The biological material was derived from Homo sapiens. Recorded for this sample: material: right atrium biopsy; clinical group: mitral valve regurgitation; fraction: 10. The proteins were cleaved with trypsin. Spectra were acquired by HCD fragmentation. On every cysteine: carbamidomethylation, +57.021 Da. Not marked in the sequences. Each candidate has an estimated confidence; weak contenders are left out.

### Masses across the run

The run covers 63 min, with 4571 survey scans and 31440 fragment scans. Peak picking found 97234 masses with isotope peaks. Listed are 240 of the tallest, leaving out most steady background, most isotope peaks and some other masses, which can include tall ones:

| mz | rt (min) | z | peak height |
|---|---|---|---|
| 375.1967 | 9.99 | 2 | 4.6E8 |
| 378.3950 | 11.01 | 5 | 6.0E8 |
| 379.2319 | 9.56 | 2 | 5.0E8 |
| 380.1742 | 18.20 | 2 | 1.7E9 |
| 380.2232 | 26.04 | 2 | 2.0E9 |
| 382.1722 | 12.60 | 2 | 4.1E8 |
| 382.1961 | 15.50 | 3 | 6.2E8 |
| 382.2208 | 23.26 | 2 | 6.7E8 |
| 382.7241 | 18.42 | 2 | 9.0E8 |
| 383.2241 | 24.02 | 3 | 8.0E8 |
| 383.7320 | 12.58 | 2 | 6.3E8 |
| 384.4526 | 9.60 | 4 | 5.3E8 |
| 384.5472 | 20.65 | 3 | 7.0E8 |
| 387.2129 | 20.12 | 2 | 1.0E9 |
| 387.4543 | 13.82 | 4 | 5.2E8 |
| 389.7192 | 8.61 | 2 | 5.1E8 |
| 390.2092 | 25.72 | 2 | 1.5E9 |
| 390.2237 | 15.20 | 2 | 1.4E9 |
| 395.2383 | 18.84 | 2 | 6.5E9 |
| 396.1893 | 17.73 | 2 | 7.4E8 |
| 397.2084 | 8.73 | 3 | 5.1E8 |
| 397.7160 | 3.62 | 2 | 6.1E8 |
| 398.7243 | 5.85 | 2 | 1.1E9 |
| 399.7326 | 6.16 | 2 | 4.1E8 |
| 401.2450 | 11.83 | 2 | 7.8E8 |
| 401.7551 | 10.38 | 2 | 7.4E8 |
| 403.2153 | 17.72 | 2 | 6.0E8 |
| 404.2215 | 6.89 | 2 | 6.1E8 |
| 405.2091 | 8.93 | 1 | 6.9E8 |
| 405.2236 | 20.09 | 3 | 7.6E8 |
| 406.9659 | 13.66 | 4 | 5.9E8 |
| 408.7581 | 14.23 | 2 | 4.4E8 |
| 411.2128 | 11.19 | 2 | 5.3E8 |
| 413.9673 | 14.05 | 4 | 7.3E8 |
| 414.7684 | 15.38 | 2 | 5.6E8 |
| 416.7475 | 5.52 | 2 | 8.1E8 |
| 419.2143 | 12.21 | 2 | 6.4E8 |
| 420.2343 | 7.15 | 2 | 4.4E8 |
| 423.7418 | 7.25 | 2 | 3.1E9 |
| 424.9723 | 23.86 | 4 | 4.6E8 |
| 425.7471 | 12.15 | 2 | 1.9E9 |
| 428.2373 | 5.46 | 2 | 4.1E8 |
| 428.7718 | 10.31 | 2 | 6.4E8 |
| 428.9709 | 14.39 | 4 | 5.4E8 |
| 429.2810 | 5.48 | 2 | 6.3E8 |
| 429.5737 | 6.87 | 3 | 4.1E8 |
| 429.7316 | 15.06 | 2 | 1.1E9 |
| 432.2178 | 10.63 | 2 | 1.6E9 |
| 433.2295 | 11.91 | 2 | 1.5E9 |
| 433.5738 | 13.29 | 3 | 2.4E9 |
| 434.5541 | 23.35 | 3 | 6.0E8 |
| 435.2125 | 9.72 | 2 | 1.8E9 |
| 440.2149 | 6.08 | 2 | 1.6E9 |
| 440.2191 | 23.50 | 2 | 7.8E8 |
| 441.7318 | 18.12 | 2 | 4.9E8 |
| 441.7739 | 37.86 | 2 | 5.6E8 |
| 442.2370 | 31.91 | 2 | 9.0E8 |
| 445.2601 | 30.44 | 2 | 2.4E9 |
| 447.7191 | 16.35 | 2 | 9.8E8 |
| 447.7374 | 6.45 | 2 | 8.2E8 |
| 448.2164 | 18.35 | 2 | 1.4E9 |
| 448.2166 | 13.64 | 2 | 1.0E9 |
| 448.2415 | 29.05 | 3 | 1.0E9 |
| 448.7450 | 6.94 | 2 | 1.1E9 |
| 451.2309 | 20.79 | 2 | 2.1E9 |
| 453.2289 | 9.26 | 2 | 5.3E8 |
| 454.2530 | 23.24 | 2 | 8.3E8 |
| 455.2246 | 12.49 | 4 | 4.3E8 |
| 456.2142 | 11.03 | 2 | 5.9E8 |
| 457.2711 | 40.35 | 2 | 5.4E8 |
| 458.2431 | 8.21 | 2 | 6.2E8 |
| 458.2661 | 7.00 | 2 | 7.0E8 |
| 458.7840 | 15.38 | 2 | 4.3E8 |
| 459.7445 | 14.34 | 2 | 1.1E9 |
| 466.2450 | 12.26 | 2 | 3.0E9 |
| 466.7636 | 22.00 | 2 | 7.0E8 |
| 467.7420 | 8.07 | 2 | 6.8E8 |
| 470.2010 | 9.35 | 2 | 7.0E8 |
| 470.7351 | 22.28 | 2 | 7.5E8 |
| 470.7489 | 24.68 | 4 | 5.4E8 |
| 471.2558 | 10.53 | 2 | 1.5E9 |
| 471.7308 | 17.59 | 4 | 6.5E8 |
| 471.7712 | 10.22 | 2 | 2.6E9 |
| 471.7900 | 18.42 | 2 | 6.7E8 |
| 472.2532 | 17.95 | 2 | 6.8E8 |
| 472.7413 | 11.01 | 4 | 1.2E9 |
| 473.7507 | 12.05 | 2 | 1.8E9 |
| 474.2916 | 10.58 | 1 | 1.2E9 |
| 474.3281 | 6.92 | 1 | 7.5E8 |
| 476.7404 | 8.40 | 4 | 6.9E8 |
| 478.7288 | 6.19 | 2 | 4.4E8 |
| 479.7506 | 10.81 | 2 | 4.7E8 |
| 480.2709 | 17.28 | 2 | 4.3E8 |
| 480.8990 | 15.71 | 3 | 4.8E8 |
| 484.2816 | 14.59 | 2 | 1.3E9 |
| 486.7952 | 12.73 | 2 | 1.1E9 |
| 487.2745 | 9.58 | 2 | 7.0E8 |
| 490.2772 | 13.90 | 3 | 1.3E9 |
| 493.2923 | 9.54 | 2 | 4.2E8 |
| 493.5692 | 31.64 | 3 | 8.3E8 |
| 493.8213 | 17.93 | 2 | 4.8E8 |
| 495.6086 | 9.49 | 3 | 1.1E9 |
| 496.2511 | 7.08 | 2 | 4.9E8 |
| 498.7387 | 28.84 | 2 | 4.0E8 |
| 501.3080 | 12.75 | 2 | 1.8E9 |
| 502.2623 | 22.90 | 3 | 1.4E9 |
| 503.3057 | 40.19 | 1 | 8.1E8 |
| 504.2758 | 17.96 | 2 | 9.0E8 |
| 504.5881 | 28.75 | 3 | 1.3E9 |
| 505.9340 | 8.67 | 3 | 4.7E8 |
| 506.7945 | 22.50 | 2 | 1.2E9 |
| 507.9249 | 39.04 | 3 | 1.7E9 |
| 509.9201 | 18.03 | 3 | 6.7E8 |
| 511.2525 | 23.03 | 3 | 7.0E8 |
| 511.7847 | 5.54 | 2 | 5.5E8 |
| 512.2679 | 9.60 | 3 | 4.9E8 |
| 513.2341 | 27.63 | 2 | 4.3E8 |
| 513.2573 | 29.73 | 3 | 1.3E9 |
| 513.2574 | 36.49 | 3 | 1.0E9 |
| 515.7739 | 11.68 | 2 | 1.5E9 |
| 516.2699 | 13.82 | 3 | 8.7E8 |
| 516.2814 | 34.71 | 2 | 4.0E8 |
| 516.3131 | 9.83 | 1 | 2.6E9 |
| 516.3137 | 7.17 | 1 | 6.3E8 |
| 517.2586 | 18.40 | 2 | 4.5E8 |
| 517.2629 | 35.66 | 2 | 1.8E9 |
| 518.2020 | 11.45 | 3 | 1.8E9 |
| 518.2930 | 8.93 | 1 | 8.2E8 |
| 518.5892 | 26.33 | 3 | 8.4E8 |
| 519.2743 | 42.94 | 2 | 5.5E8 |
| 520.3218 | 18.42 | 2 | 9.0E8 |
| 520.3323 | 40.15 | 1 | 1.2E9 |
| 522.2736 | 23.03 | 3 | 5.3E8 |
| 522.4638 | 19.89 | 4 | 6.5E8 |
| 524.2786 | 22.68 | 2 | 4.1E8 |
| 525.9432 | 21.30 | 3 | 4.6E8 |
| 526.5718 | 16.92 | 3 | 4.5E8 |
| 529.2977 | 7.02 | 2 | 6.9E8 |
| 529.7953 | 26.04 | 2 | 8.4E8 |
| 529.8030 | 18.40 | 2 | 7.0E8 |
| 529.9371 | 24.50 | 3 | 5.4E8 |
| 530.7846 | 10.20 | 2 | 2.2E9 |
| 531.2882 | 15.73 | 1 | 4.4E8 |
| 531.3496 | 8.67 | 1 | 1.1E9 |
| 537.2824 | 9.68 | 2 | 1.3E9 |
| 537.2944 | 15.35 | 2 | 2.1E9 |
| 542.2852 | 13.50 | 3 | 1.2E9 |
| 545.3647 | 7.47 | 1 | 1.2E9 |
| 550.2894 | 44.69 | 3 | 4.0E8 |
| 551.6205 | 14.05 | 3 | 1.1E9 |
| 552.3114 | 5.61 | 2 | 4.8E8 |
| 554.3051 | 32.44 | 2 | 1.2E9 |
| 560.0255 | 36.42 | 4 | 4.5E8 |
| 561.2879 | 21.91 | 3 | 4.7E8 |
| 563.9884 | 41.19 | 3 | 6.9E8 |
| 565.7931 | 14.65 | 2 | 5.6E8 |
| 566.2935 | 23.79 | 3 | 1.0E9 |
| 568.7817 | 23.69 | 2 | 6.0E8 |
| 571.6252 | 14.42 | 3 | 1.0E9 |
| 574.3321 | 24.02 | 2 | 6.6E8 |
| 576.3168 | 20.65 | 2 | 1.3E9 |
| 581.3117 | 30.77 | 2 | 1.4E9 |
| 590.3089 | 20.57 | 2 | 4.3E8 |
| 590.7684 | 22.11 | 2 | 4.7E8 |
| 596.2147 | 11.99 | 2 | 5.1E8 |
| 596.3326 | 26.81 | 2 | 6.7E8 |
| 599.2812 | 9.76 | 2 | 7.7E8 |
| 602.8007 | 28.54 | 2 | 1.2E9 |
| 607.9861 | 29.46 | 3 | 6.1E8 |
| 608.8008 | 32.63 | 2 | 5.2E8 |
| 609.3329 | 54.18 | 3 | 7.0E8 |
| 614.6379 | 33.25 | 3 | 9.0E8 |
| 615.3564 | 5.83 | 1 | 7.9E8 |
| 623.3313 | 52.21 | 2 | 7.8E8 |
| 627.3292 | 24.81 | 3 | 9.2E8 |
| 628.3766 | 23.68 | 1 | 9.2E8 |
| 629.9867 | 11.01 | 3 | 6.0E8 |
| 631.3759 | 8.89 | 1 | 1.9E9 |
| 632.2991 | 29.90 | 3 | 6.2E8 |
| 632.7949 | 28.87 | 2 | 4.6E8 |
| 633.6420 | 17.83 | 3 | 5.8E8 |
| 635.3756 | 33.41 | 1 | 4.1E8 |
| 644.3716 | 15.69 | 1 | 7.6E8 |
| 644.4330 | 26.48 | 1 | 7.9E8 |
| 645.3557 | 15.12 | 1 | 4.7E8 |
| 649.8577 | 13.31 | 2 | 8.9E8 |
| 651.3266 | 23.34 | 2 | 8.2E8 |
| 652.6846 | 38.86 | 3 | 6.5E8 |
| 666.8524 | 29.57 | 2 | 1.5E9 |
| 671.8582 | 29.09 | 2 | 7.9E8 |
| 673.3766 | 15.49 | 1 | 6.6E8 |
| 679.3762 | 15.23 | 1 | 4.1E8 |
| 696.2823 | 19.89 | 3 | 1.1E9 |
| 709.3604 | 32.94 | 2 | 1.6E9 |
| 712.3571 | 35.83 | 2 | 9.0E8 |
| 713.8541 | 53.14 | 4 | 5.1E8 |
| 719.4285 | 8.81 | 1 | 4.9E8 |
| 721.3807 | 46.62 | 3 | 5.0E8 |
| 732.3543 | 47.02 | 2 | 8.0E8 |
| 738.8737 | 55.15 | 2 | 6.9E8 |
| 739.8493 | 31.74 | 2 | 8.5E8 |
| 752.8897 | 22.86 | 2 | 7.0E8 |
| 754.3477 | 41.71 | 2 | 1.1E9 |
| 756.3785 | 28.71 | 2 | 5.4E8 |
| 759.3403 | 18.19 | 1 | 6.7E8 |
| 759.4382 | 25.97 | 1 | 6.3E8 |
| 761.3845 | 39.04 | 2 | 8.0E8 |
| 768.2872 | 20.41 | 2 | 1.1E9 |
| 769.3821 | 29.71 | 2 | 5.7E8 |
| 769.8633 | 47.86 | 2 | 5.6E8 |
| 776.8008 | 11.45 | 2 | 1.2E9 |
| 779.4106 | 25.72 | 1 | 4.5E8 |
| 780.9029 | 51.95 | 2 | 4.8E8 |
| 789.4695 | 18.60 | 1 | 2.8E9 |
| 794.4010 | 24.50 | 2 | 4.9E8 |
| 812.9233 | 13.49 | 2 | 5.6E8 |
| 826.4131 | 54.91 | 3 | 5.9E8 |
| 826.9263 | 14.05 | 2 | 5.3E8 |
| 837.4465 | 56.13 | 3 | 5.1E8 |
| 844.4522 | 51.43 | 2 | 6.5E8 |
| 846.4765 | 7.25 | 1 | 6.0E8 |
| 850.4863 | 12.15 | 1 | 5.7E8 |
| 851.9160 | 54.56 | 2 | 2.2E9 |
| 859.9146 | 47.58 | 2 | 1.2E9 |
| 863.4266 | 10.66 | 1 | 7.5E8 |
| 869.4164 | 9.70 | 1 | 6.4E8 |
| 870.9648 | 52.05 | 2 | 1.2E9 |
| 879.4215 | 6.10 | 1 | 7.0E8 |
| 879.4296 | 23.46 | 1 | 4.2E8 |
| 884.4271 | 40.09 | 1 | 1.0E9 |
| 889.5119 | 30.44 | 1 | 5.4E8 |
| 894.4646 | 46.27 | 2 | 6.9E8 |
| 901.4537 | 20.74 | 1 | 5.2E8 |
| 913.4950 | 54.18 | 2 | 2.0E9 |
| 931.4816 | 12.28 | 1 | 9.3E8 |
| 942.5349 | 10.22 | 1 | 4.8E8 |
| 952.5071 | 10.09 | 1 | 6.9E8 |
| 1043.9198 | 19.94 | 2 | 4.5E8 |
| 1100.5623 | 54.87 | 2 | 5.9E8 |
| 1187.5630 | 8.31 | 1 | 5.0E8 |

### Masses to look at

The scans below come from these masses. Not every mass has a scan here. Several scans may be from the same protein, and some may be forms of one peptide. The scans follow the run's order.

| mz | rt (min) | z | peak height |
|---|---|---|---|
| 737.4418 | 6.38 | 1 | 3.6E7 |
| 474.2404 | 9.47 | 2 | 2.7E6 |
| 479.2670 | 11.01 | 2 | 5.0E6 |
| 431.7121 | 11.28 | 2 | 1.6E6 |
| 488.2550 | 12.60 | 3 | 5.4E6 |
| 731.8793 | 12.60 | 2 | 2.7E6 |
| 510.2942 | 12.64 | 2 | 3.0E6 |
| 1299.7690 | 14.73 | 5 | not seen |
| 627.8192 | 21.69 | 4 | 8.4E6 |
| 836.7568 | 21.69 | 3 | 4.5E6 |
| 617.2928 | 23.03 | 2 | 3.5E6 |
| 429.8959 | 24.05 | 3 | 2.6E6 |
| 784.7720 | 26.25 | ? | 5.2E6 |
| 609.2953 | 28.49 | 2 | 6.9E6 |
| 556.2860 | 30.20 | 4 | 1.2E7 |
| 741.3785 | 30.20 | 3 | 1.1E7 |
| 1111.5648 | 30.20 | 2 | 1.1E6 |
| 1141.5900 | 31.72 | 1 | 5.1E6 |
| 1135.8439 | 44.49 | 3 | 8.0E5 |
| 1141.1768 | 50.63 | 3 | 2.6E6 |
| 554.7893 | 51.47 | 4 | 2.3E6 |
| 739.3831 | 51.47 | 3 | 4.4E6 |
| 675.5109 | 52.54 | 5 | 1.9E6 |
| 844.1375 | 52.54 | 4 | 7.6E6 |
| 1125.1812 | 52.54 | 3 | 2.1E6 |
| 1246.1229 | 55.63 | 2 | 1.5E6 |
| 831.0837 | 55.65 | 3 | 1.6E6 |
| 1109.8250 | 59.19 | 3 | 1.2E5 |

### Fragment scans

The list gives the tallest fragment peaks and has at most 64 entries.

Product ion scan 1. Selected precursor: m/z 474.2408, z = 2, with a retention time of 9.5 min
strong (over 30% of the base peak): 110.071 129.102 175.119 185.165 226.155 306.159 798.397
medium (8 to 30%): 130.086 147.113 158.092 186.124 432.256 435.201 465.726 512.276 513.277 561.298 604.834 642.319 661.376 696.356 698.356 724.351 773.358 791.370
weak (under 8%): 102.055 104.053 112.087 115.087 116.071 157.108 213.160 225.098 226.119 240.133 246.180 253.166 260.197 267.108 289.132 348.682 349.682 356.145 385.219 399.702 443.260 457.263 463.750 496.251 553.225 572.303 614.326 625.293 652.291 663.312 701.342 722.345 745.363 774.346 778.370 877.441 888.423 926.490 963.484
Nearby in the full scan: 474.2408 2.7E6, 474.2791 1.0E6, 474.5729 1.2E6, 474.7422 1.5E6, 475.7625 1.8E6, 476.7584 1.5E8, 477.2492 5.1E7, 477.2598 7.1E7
Proposed sequence: RQLDEMR
Chance of being right: 0.99
Source protein: Phosphatidylinositol transfer protein alpha isoform (PITPNA, Q00169)
Annotation: {"immonium E": 102.055, "immonium M": 104.053, "immonium R-NH3": 112.087, "y1-H2O": 157.108, "y1-NH3": 158.092, "y1": 175.119, "y4-NH3²⁺": 267.108, "y2-NH3": 289.132, "y2": 306.159, "y3": 435.201, "precursor-NH3²⁺": 465.726, "b4-NH3": 496.251, "b4": 513.277, "a5": 614.326, "b5-NH3": 625.293, "b5": 642.319, "y5": 663.312, "a6": 745.363, "b6": 773.358, "y6-NH3": 774.346, "y6": 791.370}

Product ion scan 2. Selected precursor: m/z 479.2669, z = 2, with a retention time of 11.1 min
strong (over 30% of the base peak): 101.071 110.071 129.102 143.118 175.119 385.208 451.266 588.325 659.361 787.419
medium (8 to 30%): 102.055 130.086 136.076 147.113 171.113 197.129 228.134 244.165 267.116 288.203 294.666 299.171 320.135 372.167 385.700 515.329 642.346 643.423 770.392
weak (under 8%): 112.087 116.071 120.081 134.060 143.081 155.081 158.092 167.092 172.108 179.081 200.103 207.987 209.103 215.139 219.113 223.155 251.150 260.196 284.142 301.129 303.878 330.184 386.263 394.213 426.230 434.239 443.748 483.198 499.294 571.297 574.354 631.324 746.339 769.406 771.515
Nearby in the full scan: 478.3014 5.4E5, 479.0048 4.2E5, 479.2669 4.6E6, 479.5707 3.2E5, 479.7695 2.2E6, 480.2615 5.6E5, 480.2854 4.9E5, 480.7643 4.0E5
Proposed sequence: AVQAHYLR
Chance of being right: 0.99
Source protein: Serine/threonine/tyrosine-interacting-like protein 2 (STYXL2, Q5VZP5)
Annotation: {"immonium Q": 101.071, "immonium H": 110.071, "immonium R-NH3": 112.087, "immonium Y": 136.076, "a2": 143.118, "y1-NH3": 158.092, "b2": 171.113, "int(QA-CO)": 172.108, "y1": 175.119, "int(QA)": 200.103, "int(AH)": 209.103, "int(VQ)": 228.134, "y2": 288.203, "y4²⁺": 294.666, "b3": 299.171, "int(HY)": 301.129, "y5²⁺": 330.184, "int(AHY)": 372.167, "y6-NH3²⁺": 385.700, "y6²⁺": 394.213, "y3-NH3": 434.239, "y7²⁺": 443.748, "y3": 451.266, "y4-NH3": 571.297, "y4": 588.325, "y5": 659.361, "y6-NH3": 770.392, "y6": 787.419}

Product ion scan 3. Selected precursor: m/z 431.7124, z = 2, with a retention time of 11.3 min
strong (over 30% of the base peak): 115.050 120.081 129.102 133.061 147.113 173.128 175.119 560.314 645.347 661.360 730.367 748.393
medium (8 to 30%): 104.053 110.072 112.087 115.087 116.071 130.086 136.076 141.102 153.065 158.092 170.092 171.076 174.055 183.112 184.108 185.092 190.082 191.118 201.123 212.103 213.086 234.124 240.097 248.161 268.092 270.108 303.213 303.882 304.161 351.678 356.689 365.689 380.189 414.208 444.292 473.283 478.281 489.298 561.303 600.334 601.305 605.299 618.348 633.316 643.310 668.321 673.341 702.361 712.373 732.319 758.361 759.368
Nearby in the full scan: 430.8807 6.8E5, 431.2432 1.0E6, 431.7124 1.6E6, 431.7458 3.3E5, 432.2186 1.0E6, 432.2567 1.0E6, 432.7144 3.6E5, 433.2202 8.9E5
Proposed sequence: NFRSPAGGG
Chance of being right: 0.90
Source protein: Tenascin-X (TNXB, P22105)
Annotation: {"immonium R-NH3": 112.087, "y2-H2O": 115.050, "immonium F": 120.081, "y2": 133.061, "y3": 190.082, "a2": 234.124, "b7²⁺": 365.689, "y7": 601.305, "a6": 645.347, "b6": 673.341, "b7": 730.367}

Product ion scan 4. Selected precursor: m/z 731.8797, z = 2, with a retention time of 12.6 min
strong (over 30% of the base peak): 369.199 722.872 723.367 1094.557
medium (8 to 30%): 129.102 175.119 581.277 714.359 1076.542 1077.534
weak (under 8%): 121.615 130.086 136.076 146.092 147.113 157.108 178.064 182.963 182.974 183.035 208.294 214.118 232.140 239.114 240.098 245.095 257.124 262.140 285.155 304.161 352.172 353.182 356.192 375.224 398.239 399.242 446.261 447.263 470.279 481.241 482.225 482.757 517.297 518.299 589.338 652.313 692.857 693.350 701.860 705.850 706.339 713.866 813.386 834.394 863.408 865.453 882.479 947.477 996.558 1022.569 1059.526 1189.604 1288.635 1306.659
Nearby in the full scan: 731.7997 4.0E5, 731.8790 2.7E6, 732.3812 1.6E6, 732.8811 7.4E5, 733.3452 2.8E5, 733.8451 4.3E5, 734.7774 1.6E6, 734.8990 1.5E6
Proposed sequence: QQLELNRPDHGR
Chance of being right: 0.99
Source protein: Serine/threonine/tyrosine-interacting-like protein 2 (STYXL2, Q5VZP5)
Annotation: {"y1-H2O": 157.108, "y1": 175.119, "y2": 232.140, "b2-H2O": 239.114, "b2-NH3": 240.098, "b2": 257.124, "y3-NH3": 352.172, "b3-NH3": 353.182, "y3": 369.199, "b4-H2O": 481.241, "b4-NH3": 482.225, "y8²⁺": 482.757, "y5": 581.277, "precursor-H2O²⁺": 722.872, "precursor-NH3²⁺": 723.367, "y7-NH3": 834.394, "b7-NH3": 865.453, "b7": 882.479, "y8-NH3": 947.477, "b9-H2O": 1076.542, "b9-NH3": 1077.534, "b9": 1094.557, "y10-NH3": 1189.604, "b11": 1288.635}

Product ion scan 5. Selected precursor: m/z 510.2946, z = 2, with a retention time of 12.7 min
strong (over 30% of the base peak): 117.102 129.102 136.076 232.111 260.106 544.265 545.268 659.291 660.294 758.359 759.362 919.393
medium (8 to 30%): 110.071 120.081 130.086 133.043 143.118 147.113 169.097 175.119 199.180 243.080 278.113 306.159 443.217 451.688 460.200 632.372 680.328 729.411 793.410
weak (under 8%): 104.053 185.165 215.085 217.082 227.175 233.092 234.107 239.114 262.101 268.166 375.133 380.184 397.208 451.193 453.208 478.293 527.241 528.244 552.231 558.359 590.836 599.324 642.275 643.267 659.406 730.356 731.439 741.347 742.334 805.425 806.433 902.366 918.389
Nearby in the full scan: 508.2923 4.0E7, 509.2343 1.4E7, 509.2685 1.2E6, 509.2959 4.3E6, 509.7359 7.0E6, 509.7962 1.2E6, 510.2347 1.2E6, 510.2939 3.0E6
Proposed sequence: LILKEEM[Oxidation]K
Chance of being right: 0.90
Source protein: Actin-binding LIM protein 3 (ABLIM3, O94929)
Annotation: {"immonium M": 104.053, "y1-H2O": 129.102, "y1-NH3": 130.086, "y1": 147.113, "a2": 199.180, "b2": 227.175, "y6²⁺": 397.208, "precursor-CH4SO²⁺": 478.293, "y4": 552.231, "y5": 680.328, "y6-CH4SO": 729.411, "y6": 793.410}
Further peaks fit a co-eluting peptide: VCVDTHMR, 2+, precursor 509.23. Ions: y1 175.119, b2 260.106, y2 306.159, y3 443.217, y4 544.265, y5 659.291, y6 758.359, y7 918.389

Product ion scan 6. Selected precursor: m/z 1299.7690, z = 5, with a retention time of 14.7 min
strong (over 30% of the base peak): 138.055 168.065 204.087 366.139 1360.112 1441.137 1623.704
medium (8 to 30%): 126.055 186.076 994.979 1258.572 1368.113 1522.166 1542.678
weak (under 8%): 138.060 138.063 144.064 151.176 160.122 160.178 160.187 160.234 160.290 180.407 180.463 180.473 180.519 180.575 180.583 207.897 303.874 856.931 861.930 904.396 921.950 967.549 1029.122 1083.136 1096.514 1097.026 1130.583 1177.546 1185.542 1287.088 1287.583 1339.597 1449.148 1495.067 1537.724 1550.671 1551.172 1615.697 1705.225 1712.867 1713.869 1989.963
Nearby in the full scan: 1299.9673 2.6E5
Proposed sequence: unidentified

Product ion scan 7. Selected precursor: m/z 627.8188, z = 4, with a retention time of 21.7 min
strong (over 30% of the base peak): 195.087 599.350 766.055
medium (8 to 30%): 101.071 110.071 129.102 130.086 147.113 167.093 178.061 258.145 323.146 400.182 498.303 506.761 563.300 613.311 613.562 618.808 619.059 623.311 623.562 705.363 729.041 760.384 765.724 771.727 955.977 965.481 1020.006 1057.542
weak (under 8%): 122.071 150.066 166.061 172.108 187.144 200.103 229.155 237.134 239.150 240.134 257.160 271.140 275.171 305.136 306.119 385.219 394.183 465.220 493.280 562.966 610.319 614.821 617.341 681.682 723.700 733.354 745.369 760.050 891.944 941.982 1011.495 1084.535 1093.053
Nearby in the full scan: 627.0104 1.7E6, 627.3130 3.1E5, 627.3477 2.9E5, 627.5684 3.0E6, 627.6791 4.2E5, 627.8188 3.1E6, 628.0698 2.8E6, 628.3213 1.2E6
Proposed sequence: GHQAALGLMERDQDRGQQLQQK with an M+1 precursor
Chance of being right: 0.90
Source protein: Secernin-2 (SCRN2, Q96FV2)
Annotation: {"immonium Q": 101.071, "immonium H": 110.071, "y1-H2O": 129.102, "y1-NH3": 130.086, "y1": 147.113, "a2": 167.093, "int(QA-CO)": 172.108, "b2": 195.087, "int(QA)": 200.103, "y2-H2O": 257.160, "y2-NH3": 258.145, "int(QAA)": 271.140, "y2": 275.171, "b3-H2O": 305.136, "b3-NH3": 306.119, "b3": 323.146, "y3-H2O": 385.219, "b4": 394.183, "b5": 465.220, "y8²⁺": 493.280, "y4-H2O": 498.303, "y21⁴⁺": 613.311, "y21⁴⁺ M+1": 613.562, "y10²⁺": 614.821, "precursor-NH3⁴⁺": 623.311, "precursor-NH3⁴⁺ M+1": 623.562, "y17³⁺": 681.682, "y18³⁺": 705.363, "y19³⁺": 729.041, "y20³⁺": 771.727, "y16²⁺": 965.481, "y18²⁺": 1057.542, "y19²⁺": 1093.053}

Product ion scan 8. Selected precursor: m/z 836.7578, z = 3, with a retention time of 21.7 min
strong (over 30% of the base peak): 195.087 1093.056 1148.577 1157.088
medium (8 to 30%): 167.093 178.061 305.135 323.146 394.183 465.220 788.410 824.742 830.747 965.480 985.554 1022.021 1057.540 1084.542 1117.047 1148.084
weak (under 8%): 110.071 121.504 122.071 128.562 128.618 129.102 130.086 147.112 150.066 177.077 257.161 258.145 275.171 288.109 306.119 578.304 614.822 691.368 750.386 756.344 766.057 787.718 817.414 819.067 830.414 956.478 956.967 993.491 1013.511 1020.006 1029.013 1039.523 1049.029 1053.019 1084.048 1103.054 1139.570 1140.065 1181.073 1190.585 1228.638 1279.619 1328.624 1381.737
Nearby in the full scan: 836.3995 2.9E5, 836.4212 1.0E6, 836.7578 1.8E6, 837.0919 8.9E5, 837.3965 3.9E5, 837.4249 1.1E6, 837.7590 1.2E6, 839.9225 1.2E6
Proposed sequence: GHQAALGLMERDQDRGQQLQQK with an M+1 precursor
Chance of being right: 0.99
Source protein: Secernin-2 (SCRN2, Q96FV2)
Annotation: {"immonium H": 110.071, "y1-H2O": 129.102, "y1-NH3": 130.086, "y1": 147.112, "a2": 167.093, "b2-H2O": 177.077, "b2": 195.087, "y2-H2O": 257.161, "y2-NH3": 258.145, "y2": 275.171, "b3-H2O": 305.135, "b3-NH3": 306.119, "b3": 323.146, "b4": 394.183, "b5": 465.220, "b6": 578.304, "y10²⁺": 614.822, "y12²⁺": 750.386, "y21³⁺": 817.414, "precursor-H2O³⁺": 830.414, "precursor-NH3³⁺": 830.747, "y16-H2O²⁺": 956.478, "y16-NH3²⁺": 956.967, "y16²⁺": 965.480, "y8": 985.554, "y17-NH3²⁺": 1013.511, "y17²⁺": 1022.021, "y18-NH3²⁺": 1049.029, "b19²⁺": 1053.019, "y18²⁺": 1057.540, "y19-H2O²⁺": 1084.048, "y19-NH3²⁺": 1084.542, "y19²⁺": 1093.056, "b20²⁺": 1117.047, "y20-H2O²⁺": 1148.084, "y20-NH3²⁺": 1148.577, "y20²⁺": 1157.088, "b21²⁺": 1181.073, "y10": 1228.638, "b12": 1279.619}

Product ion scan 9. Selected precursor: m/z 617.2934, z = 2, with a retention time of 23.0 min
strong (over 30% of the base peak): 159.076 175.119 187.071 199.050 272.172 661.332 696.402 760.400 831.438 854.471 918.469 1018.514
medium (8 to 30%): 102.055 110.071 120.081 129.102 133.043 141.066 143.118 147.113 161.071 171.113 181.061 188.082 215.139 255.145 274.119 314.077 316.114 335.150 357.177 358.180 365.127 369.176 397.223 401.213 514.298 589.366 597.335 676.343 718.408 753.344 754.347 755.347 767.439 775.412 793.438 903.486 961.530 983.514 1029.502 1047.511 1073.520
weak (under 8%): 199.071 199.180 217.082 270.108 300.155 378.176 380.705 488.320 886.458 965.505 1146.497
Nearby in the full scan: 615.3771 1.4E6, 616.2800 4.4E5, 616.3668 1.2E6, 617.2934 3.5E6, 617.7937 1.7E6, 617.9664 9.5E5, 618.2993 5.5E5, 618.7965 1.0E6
Proposed sequence: GEESAVM[Oxidation]LEPR
Chance of being right: 0.99
Source protein: Carboxypeptidase Q (CPQ, Q9Y646)
Annotation: {"immonium E": 102.055, "int(AV-CO)": 143.118, "a2": 159.076, "int(AV)": 171.113, "y1": 175.119, "b2": 187.071, "int(ES-H2O)": 199.071, "int(ES)": 217.082, "y2-NH3": 255.145, "y2": 272.172, "b3": 316.114, "y6²⁺": 380.705, "y3": 401.213, "y4": 514.298, "y5-CH4SO": 597.335, "y5": 661.332, "y6-CH4SO": 696.402, "y6": 760.400, "y7-CH4SO": 767.439, "y7": 831.438, "y8-CH4SO": 854.471, "y8": 918.469, "y9-CH4SO": 983.514, "y9-H2O": 1029.502, "y9": 1047.511}

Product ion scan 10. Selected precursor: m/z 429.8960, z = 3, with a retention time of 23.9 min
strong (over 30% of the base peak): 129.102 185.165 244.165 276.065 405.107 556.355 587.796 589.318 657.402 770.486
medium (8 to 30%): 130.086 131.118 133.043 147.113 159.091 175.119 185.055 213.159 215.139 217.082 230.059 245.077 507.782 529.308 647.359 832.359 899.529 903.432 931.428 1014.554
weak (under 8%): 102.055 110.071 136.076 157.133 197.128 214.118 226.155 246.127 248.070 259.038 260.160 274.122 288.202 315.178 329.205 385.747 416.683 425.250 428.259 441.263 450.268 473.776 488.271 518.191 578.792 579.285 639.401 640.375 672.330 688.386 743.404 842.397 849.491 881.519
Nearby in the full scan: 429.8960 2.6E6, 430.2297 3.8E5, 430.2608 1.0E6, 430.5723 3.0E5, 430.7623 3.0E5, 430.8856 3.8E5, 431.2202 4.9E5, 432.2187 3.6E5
Proposed sequence: ICDEITGRVPK
Chance of being right: 0.99
Source protein: Glycerol-3-phosphate dehydrogenase 1-like protein (GPD1L, Q8N335)
Annotation: {"immonium E": 102.055, "y1-H2O": 129.102, "y1-NH3": 130.086, "immonium C(cam)": 133.043, "y1": 147.113, "int(VP)": 197.128, "int(IT)": 215.139, "int(DE-CO)": 217.082, "y2-H2O": 226.155, "y2": 244.165, "int(DE)": 245.077, "a2": 246.127, "int(CD-CO)": 248.070, "b2": 274.122, "int(CD)": 276.065, "int(TGR)": 315.178, "y6²⁺": 329.205, "y7²⁺": 385.747, "int(CDE)": 405.107, "int(ITGR)": 428.259, "y8-H2O²⁺": 441.263, "y8²⁺": 450.268, "y9²⁺": 507.782, "b4": 518.191, "y5": 556.355, "y10-H2O²⁺": 578.792, "y10-NH3²⁺": 579.285, "y10²⁺": 587.796, "y6-NH3": 640.375, "y6": 657.402, "y7": 770.486, "y8-H2O": 881.519, "y8": 899.529, "y9": 1014.554}

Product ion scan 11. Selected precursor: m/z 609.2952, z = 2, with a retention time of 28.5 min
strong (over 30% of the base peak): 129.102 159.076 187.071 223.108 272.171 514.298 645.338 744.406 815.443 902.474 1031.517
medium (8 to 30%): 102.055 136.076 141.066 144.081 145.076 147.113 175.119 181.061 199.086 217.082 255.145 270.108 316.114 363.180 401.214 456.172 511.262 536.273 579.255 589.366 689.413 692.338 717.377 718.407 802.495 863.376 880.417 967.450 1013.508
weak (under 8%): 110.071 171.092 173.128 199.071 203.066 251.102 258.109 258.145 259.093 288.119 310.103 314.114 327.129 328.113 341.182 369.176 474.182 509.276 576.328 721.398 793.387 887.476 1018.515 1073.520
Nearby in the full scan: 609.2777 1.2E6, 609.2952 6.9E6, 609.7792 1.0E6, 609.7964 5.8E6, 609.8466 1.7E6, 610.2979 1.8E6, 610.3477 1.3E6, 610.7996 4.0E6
Compared with scan 9, the neutral mass is about 16.00 Da lighter. Shared peaks include scan 9's b2, b3, y1, y2, y3 and y4. Shifted by that mass: that scan's y5 to 645.338, y6 to 744.406, y7 to 815.443, y8 to 902.474, y9 to 1031.517.
Proposed sequence: GEESAVMLEPR
Chance of being right: 0.99
Source protein: Carboxypeptidase Q (CPQ, Q9Y646)
Annotation: {"immonium E": 102.055, "a2": 159.076, "y1": 175.119, "b2": 187.071, "int(ES-H2O)": 199.071, "int(ES)": 217.082, "y2-NH3": 255.145, "int(SAV)": 258.145, "int(EE)": 259.093, "y2": 272.171, "a3": 288.119, "b3": 316.114, "y3": 401.214, "b5-H2O": 456.172, "b5": 474.182, "y4": 514.298, "y5": 645.338, "y6": 744.406, "y7": 815.443, "y8": 902.474, "y9-H2O": 1013.508, "y9": 1031.517}

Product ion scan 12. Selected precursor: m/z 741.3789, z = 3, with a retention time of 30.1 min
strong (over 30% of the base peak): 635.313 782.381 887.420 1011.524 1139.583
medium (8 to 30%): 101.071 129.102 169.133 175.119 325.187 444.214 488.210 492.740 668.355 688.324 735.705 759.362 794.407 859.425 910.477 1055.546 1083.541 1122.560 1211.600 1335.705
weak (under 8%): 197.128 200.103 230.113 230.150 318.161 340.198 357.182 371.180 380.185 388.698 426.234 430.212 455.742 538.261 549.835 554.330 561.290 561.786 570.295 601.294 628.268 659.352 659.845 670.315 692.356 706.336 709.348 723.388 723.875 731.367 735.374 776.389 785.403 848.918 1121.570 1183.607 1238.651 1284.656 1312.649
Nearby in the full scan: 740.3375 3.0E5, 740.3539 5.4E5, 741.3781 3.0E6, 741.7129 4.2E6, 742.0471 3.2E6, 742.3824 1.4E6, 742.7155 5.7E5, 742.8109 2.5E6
Proposed sequence: SREDLSAQPVQTKFPAYER
Chance of being right: 0.99
Source protein: Tight junction protein 1 (TJP1, Q07157)
Annotation: {"immonium Q": 101.071, "int(PV-CO)": 169.133, "y1": 175.119, "int(PV)": 197.128, "int(AQ)": 200.103, "int(QT)": 230.113, "int(TK)": 230.150, "y5²⁺": 318.161, "int(QPV)": 325.187, "b7-H2O²⁺": 371.180, "b7²⁺": 380.185, "int(PVQT)": 426.234, "b8²⁺": 444.214, "y7²⁺": 455.742, "b4": 488.210, "b9²⁺": 492.740, "y4": 538.261, "int(PVQTK)": 554.330, "y9-H2O²⁺": 561.290, "y9-NH3²⁺": 561.786, "y9²⁺": 570.295, "b5": 601.294, "y5": 635.313, "y11-H2O²⁺": 659.352, "y11-NH3²⁺": 659.845, "y11²⁺": 668.355, "b6-H2O": 670.315, "b6": 688.324, "y12-NH3²⁺": 723.875, "a7": 731.367, "precursor-H2O³⁺": 735.374, "precursor-NH3³⁺": 735.705, "b7": 759.362, "y6": 782.381, "b14-H2O²⁺": 785.403, "b14²⁺": 794.407, "a8": 859.425, "b8": 887.420, "y7": 910.477, "y8": 1011.524, "a10": 1055.546, "b10": 1083.541, "y9-H2O": 1121.570, "y9-NH3": 1122.560, "y9": 1139.583, "a11": 1183.607, "b11": 1211.600, "y10": 1238.651, "a12": 1284.656, "b12": 1312.649, "y11": 1335.705}

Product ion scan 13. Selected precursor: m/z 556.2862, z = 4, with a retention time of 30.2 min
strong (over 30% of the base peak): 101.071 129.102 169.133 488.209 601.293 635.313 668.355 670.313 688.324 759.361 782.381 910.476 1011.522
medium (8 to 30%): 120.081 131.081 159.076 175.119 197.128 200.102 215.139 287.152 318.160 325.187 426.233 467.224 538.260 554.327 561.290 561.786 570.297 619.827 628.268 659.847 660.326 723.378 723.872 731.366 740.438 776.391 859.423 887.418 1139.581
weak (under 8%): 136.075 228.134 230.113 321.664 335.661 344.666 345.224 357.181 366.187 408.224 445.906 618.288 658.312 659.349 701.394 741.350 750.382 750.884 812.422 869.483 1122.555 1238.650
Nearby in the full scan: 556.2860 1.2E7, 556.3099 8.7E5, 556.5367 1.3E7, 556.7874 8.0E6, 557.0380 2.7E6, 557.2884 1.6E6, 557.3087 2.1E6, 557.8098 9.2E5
The same neutral mass as scan 12, in a different charge state and at about the same time. Recurring here: scan 12's y5²⁺, y6, y7, y8, y9, y9²⁺, y10 and y11²⁺.
Proposed sequence: SREDLSAQPVQTKFPAYER
Chance of being right: 0.99
Source protein: Tight junction protein 1 (TJP1, Q07157)
Annotation: {"immonium Q": 101.071, "immonium F": 120.081, "int(SA-CO)": 131.081, "immonium Y": 136.075, "int(SA)": 159.076, "int(PV-CO)": 169.133, "y1": 175.119, "int(PV)": 197.128, "int(AQ)": 200.102, "int(VQ)": 228.134, "int(QT)": 230.113, "y5²⁺": 318.160, "int(QPV)": 325.187, "b6-H2O²⁺": 335.661, "b6²⁺": 344.666, "int(PVQT)": 426.233, "y11³⁺": 445.906, "y3": 467.224, "b4": 488.209, "y4": 538.260, "int(PVQTK)": 554.327, "y9-H2O²⁺": 561.290, "y9-NH3²⁺": 561.786, "y9²⁺": 570.297, "b5": 601.293, "y5-NH3": 618.288, "y10²⁺": 619.827, "y5": 635.313, "y11-H2O²⁺": 659.349, "y11-NH3²⁺": 659.847, "y17³⁺": 660.326, "y11²⁺": 668.355, "b6-H2O": 670.313, "b6": 688.324, "int(PVQTKF)": 701.394, "y12-H2O²⁺": 723.378, "y12-NH3²⁺": 723.872, "a7": 731.366, "b7-H2O": 741.350, "b7": 759.361, "y6": 782.381, "a8": 859.423, "b8": 887.418, "y7": 910.476, "y8": 1011.522, "y9-NH3": 1122.555, "y9": 1139.581, "y10": 1238.650}

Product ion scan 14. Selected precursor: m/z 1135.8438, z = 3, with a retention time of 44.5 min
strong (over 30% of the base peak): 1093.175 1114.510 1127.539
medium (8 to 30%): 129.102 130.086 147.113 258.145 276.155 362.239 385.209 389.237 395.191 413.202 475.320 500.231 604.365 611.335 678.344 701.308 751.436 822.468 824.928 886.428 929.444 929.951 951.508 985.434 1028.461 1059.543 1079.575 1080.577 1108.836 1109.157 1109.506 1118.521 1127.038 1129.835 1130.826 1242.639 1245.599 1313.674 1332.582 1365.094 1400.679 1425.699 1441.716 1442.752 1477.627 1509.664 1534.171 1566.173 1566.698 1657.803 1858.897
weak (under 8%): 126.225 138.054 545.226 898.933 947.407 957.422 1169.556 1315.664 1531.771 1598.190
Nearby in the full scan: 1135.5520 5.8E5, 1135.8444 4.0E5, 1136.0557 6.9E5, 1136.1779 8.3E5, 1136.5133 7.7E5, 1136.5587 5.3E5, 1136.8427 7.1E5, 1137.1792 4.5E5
Proposed sequence: RAFVHWYVGEGM[Oxidation]EEGEFSEAREDM[Oxidation]AALEK
Chance of being right: 0.90
Source protein: Tubulin alpha-1B chain (TUBA1B, P68363) (or a close relative)
Annotation: {"y1-H2O": 129.102, "y1-NH3": 130.086, "y1": 147.113, "y2-H2O": 258.145, "y2": 276.155, "y3": 389.237, "b5": 611.335, "y6": 678.344, "b16²⁺": 947.407, "b8": 1059.543, "precursor-H2O³⁺": 1129.835, "b10": 1245.599}

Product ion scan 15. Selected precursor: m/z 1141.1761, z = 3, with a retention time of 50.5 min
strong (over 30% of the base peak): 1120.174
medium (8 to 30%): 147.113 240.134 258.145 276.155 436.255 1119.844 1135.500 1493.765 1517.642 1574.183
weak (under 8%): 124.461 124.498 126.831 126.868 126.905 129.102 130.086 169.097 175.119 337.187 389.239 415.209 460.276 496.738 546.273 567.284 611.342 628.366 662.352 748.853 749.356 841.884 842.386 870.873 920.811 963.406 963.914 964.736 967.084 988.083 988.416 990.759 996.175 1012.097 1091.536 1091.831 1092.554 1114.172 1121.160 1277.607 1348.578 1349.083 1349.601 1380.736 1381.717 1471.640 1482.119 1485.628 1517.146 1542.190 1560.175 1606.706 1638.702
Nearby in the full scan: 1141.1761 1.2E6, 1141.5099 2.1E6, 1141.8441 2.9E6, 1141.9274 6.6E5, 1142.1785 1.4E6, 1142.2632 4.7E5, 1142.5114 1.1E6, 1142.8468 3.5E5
Proposed sequence: RAFVHW[Dioxidation]YVGEGM[Oxidation]EEGEFSEAREDMAALEK
Chance of being right: 0.40
Source protein: Tubulin alpha-1B chain (TUBA1B, P68363) (or a close relative), if the peptide is right
Annotation: {"y1-H2O": 129.102, "y1-NH3": 130.086, "y1": 147.113, "y2-H2O": 258.145, "y2": 276.155, "y3": 389.239, "b6²⁺": 415.209, "y4": 460.276, "b7²⁺": 496.738, "b8²⁺": 546.273, "y10²⁺": 567.284, "b5": 611.342, "y6": 662.352, "y13²⁺": 748.853, "y13²⁺ M+1": 749.356, "y15²⁺": 841.884, "y15²⁺ M+1": 842.386, "b16²⁺": 963.406, "b16²⁺ M+1": 963.914, "b8": 1091.536, "precursor-CH4SO³⁺": 1119.844, "precursor-NH3³⁺": 1135.500, "b10": 1277.607, "b26²⁺": 1517.146, "b26²⁺ M+1": 1517.642}

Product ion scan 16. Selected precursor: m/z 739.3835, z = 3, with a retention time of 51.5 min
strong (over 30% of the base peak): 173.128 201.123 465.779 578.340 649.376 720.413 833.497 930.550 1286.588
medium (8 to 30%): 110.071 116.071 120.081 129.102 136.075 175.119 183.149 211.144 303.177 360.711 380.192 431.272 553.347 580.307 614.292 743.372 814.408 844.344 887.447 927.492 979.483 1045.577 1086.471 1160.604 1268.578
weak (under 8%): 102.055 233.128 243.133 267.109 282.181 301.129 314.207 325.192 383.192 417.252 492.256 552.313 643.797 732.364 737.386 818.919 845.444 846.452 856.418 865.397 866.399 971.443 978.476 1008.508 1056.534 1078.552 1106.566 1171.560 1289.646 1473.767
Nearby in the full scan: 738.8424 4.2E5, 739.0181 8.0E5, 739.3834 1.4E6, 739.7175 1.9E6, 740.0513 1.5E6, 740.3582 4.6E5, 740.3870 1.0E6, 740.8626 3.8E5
Proposed sequence: TVLEHYALEDDPLAAFKQR
Chance of being right: 0.99
Source protein: Mitochondrial import inner membrane translocase subunit TIM50 (TIMM50, Q3ZCQ8)
Annotation: {"immonium E": 102.055, "immonium H": 110.071, "immonium F": 120.081, "immonium Y": 136.075, "a2": 173.128, "y1": 175.119, "int(PL-CO)": 183.149, "b2": 201.123, "int(PL)": 211.144, "int(LE)": 243.133, "int(EH)": 267.109, "int(PLA)": 282.181, "int(HY)": 301.129, "y2": 303.177, "b3": 314.207, "y5²⁺": 325.192, "y6²⁺": 360.711, "int(LEH)": 380.192, "y7²⁺": 417.252, "y3": 431.272, "y8²⁺": 465.779, "a5": 552.313, "y4": 578.340, "b5": 580.307, "b11²⁺": 643.797, "y5": 649.376, "y6": 720.413, "y13²⁺": 737.386, "b6": 743.372, "b7": 814.408, "y14²⁺": 818.919, "y7": 833.497, "y15²⁺": 887.447, "b8": 927.492, "y8": 930.550, "y17²⁺": 1008.508, "y9": 1045.577, "b9": 1056.534, "y10": 1160.604, "b10": 1171.560, "b11-H2O": 1268.578, "b11": 1286.588, "y11": 1289.646, "y13": 1473.767}

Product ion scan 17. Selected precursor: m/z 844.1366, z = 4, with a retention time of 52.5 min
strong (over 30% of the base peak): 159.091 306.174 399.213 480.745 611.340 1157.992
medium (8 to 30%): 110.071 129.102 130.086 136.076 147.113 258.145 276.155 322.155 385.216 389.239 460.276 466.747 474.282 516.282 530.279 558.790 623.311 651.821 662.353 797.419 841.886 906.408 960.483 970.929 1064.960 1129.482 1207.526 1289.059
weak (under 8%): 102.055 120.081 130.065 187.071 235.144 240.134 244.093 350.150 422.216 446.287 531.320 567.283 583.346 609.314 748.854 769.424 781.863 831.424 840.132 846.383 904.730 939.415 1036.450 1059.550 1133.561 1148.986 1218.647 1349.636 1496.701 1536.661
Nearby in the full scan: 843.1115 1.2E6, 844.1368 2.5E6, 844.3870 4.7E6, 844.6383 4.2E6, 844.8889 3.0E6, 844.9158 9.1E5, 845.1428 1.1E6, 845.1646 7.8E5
Relative to scan 14, the neutral mass is about 31.99 Da lighter. Recurring here: scan 14's b5, b8, y1, y2 and y3.
Proposed sequence: RAFVHWYVGEGMEEGEFSEAREDMAALEK
Chance of being right: 0.99
Source protein: Tubulin alpha-1B chain (TUBA1B, P68363) (or a close relative)
Annotation: {"immonium E": 102.055, "immonium H": 110.071, "immonium F": 120.081, "y1-H2O": 129.102, "y1-NH3": 130.086, "immonium Y": 136.076, "y1": 147.113, "immonium W": 159.091, "int(GE)": 187.071, "int(GEG)": 244.093, "y2-H2O": 258.145, "y2": 276.155, "b5²⁺": 306.174, "int(WY-CO)": 322.155, "int(WY)": 350.150, "y3": 389.239, "b6²⁺": 399.213, "a4": 446.287, "y4": 460.276, "b4": 474.282, "b7²⁺": 480.745, "b8²⁺": 530.279, "b9²⁺": 558.790, "y10²⁺": 567.283, "a5": 583.346, "b5": 611.340, "b10²⁺": 623.311, "b11²⁺": 651.821, "y6": 662.353, "y13²⁺": 748.854, "a6": 769.424, "b13²⁺": 781.863, "b6": 797.419, "y15²⁺": 841.886, "b14²⁺": 846.383, "b23³⁺": 904.730, "b16²⁺": 939.415, "b7": 960.483, "y17²⁺": 970.929, "y18²⁺": 1036.450, "b8": 1059.550, "y19²⁺": 1064.960, "y20²⁺": 1129.482, "y10": 1133.561, "y21-H2O²⁺": 1148.986, "y21²⁺": 1157.992, "y22²⁺": 1207.526, "y23²⁺": 1289.059, "y12": 1349.636, "y13": 1496.701}

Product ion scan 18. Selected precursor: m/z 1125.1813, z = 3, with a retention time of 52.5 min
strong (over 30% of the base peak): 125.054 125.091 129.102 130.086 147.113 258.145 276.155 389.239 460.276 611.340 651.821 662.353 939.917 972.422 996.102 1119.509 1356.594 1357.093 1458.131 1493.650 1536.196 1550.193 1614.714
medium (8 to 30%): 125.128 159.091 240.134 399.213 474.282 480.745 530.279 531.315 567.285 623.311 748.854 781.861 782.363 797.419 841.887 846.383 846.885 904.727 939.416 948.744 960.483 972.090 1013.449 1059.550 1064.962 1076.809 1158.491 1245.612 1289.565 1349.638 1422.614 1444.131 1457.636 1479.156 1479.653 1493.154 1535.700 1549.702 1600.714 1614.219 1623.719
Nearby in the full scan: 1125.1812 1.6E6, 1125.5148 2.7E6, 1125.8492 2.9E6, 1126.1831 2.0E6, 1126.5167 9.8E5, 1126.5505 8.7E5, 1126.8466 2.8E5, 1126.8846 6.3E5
The same neutral mass as scan 17, at another charge and at about the same time. Shared peaks include scan 17's y3, y4, y6, y10²⁺, y12, y13²⁺, y15²⁺ and y19²⁺.
Proposed sequence: RAFVHWYVGEGMEEGEFSEAREDMAALEK
Chance of being right: 0.99
Source protein: Tubulin alpha-1B chain (TUBA1B, P68363) (or a close relative)
Annotation: {"y1-H2O": 129.102, "y1-NH3": 130.086, "y1": 147.113, "immonium W": 159.091, "y2-H2O": 258.145, "y2": 276.155, "y3": 389.239, "b6²⁺": 399.213, "y4": 460.276, "b4": 474.282, "b7²⁺": 480.745, "b8²⁺": 530.279, "y5": 531.315, "y10²⁺": 567.285, "b5": 611.340, "b10²⁺": 623.311, "b11²⁺": 651.821, "y6": 662.353, "y13²⁺": 748.854, "b13²⁺": 781.861, "b13²⁺ M+1": 782.363, "b6": 797.419, "y15²⁺": 841.887, "b14²⁺": 846.383, "b14²⁺ M+1": 846.885, "b16²⁺": 939.416, "b16²⁺ M+1": 939.917, "b7": 960.483, "b8": 1059.550, "y19²⁺": 1064.962, "precursor-NH3³⁺": 1119.509, "b10": 1245.612, "y12": 1349.638, "b23²⁺": 1356.594, "b23²⁺ M+1": 1357.093, "b25²⁺": 1457.636, "b25²⁺ M+1": 1458.131, "b26²⁺": 1493.154, "b27²⁺": 1549.702, "y28-NH3²⁺": 1600.714, "b28²⁺": 1614.219}

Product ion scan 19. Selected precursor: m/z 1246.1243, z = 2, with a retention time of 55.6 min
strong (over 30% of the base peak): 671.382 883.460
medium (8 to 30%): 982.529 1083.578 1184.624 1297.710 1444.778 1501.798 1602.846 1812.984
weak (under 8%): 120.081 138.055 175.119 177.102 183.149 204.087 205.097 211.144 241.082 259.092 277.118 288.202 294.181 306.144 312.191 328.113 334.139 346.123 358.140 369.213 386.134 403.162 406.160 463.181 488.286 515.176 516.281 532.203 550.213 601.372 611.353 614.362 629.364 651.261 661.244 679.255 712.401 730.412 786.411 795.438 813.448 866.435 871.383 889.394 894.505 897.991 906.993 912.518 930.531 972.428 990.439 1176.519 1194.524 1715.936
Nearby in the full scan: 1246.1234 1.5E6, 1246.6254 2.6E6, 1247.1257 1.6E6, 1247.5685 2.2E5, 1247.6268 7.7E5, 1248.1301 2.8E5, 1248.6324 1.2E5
Proposed sequence: GFEESEPLTGFLTTVPDGPTQLR
Chance of being right: 0.99
Source protein: Tenascin-X (TNXB, P22105)
Annotation: {"immonium F": 120.081, "y1": 175.119, "a2": 177.102, "int(PL-CO)": 183.149, "b2": 205.097, "int(PL)": 211.144, "int(EE-H2O)": 241.082, "int(EE)": 259.092, "int(FE)": 277.118, "y2": 288.202, "int(PLT-H2O)": 294.181, "a3": 306.144, "int(PLT)": 312.191, "int(EES-H2O)": 328.113, "b3": 334.139, "int(EES)": 346.123, "int(PLTG)": 369.213, "int(FEE)": 406.160, "b4": 463.181, "int(PLTGF)": 516.281, "b5-H2O": 532.203, "b5": 550.213, "y5": 614.362, "int(PLTGFL)": 629.364, "a6": 651.261, "b6-H2O": 661.244, "y6": 671.382, "b6": 679.255, "y7": 786.411, "y8-NH3": 866.435, "b8-H2O": 871.383, "y8": 883.460, "b8": 889.394, "y17-H2O²⁺": 897.991, "y17²⁺": 906.993, "b9-H2O": 972.428, "y9": 982.529, "b9": 990.439, "y10": 1083.578, "b11-H2O": 1176.519, "y11": 1184.624, "b11": 1194.524, "y12": 1297.710, "y13": 1444.778, "y14": 1501.798, "y15": 1602.846, "y16": 1715.936, "y17": 1812.984}

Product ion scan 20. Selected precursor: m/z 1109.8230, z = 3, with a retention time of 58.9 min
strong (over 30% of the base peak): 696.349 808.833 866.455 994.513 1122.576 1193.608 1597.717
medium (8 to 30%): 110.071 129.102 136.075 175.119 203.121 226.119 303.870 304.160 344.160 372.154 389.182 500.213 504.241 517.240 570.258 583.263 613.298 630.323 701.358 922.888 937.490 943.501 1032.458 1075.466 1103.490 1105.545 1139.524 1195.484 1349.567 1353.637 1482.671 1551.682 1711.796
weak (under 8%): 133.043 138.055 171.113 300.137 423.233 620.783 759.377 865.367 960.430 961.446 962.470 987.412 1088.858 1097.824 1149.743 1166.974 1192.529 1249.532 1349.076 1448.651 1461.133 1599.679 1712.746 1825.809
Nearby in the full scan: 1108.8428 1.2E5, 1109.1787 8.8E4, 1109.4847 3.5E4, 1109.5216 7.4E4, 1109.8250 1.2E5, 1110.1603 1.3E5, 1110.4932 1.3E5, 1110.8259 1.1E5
Proposed sequence: no reliable match

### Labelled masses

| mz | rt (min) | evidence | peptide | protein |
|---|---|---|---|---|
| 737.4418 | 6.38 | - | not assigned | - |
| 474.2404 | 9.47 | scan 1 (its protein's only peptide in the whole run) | RQLDEMR | PITPNA (rests on one peptide) |
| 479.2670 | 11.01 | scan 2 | AVQAHYLR | STYXL2 |
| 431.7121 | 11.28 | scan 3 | NFRSPAGGG | TNXB |
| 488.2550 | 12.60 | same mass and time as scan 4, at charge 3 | QQLELNRPDHGR | STYXL2 |
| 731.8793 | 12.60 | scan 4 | QQLELNRPDHGR | STYXL2 |
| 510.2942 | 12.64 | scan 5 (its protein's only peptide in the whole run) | LILKEEM[Oxidation]K | ABLIM3 (rests on one peptide) |
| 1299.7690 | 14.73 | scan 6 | not assigned | - |
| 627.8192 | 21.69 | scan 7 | GHQAALGLMERDQDRGQQLQQK with an M+1 precursor | SCRN2 |
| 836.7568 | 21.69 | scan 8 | GHQAALGLMERDQDRGQQLQQK with an M+1 precursor | SCRN2 |
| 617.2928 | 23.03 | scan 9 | GEESAVM[Oxidation]LEPR | CPQ |
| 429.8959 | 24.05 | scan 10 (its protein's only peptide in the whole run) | ICDEITGRVPK | GPD1L (rests on one peptide) |
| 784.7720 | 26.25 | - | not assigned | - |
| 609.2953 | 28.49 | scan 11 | GEESAVMLEPR | CPQ |
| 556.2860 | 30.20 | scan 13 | SREDLSAQPVQTKFPAYER | TJP1 |
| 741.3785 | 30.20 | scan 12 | SREDLSAQPVQTKFPAYER | TJP1 |
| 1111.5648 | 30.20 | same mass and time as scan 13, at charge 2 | SREDLSAQPVQTKFPAYER | TJP1 |
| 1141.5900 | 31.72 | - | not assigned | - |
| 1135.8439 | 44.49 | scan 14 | RAFVHWYVGEGM[Oxidation]EEGEFSEAREDM[Oxidation]AALEK | TUBA1B (or a close relative) |
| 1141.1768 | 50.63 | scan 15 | RAFVHW[Dioxidation]YVGEGM[Oxidation]EEGEFSEAREDMAALEK (only a guess) | TUBA1B (or a close relative), if the peptide is right |
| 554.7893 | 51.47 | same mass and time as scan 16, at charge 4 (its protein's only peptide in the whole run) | TVLEHYALEDDPLAAFKQR | TIMM50 (rests on one peptide) |
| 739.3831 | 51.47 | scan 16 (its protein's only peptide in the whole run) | TVLEHYALEDDPLAAFKQR | TIMM50 (rests on one peptide) |
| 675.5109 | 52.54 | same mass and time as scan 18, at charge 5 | RAFVHWYVGEGMEEGEFSEAREDMAALEK | TUBA1B (or a close relative) |
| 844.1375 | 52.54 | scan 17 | RAFVHWYVGEGMEEGEFSEAREDMAALEK | TUBA1B (or a close relative) |
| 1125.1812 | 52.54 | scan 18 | RAFVHWYVGEGMEEGEFSEAREDMAALEK | TUBA1B (or a close relative) |
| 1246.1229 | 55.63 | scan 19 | GFEESEPLTGFLTTVPDGPTQLR | TNXB |
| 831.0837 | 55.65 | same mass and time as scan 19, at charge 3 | GFEESEPLTGFLTTVPDGPTQLR | TNXB |
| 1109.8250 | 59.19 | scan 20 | not assigned | - |

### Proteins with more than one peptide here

- Scans 2 and 4: 2 peptides of Serine/threonine/tyrosine-interacting-like protein 2 (STYXL2, Q5VZP5). These scans cover residues 24-31 and 453-464 of its 1158 residues.
- Scans 3 and 19: 2 peptides of Tenascin-X (TNXB, P22105). These scans cover residues 3830-3852 and 4236-4244 of its 4244 residues.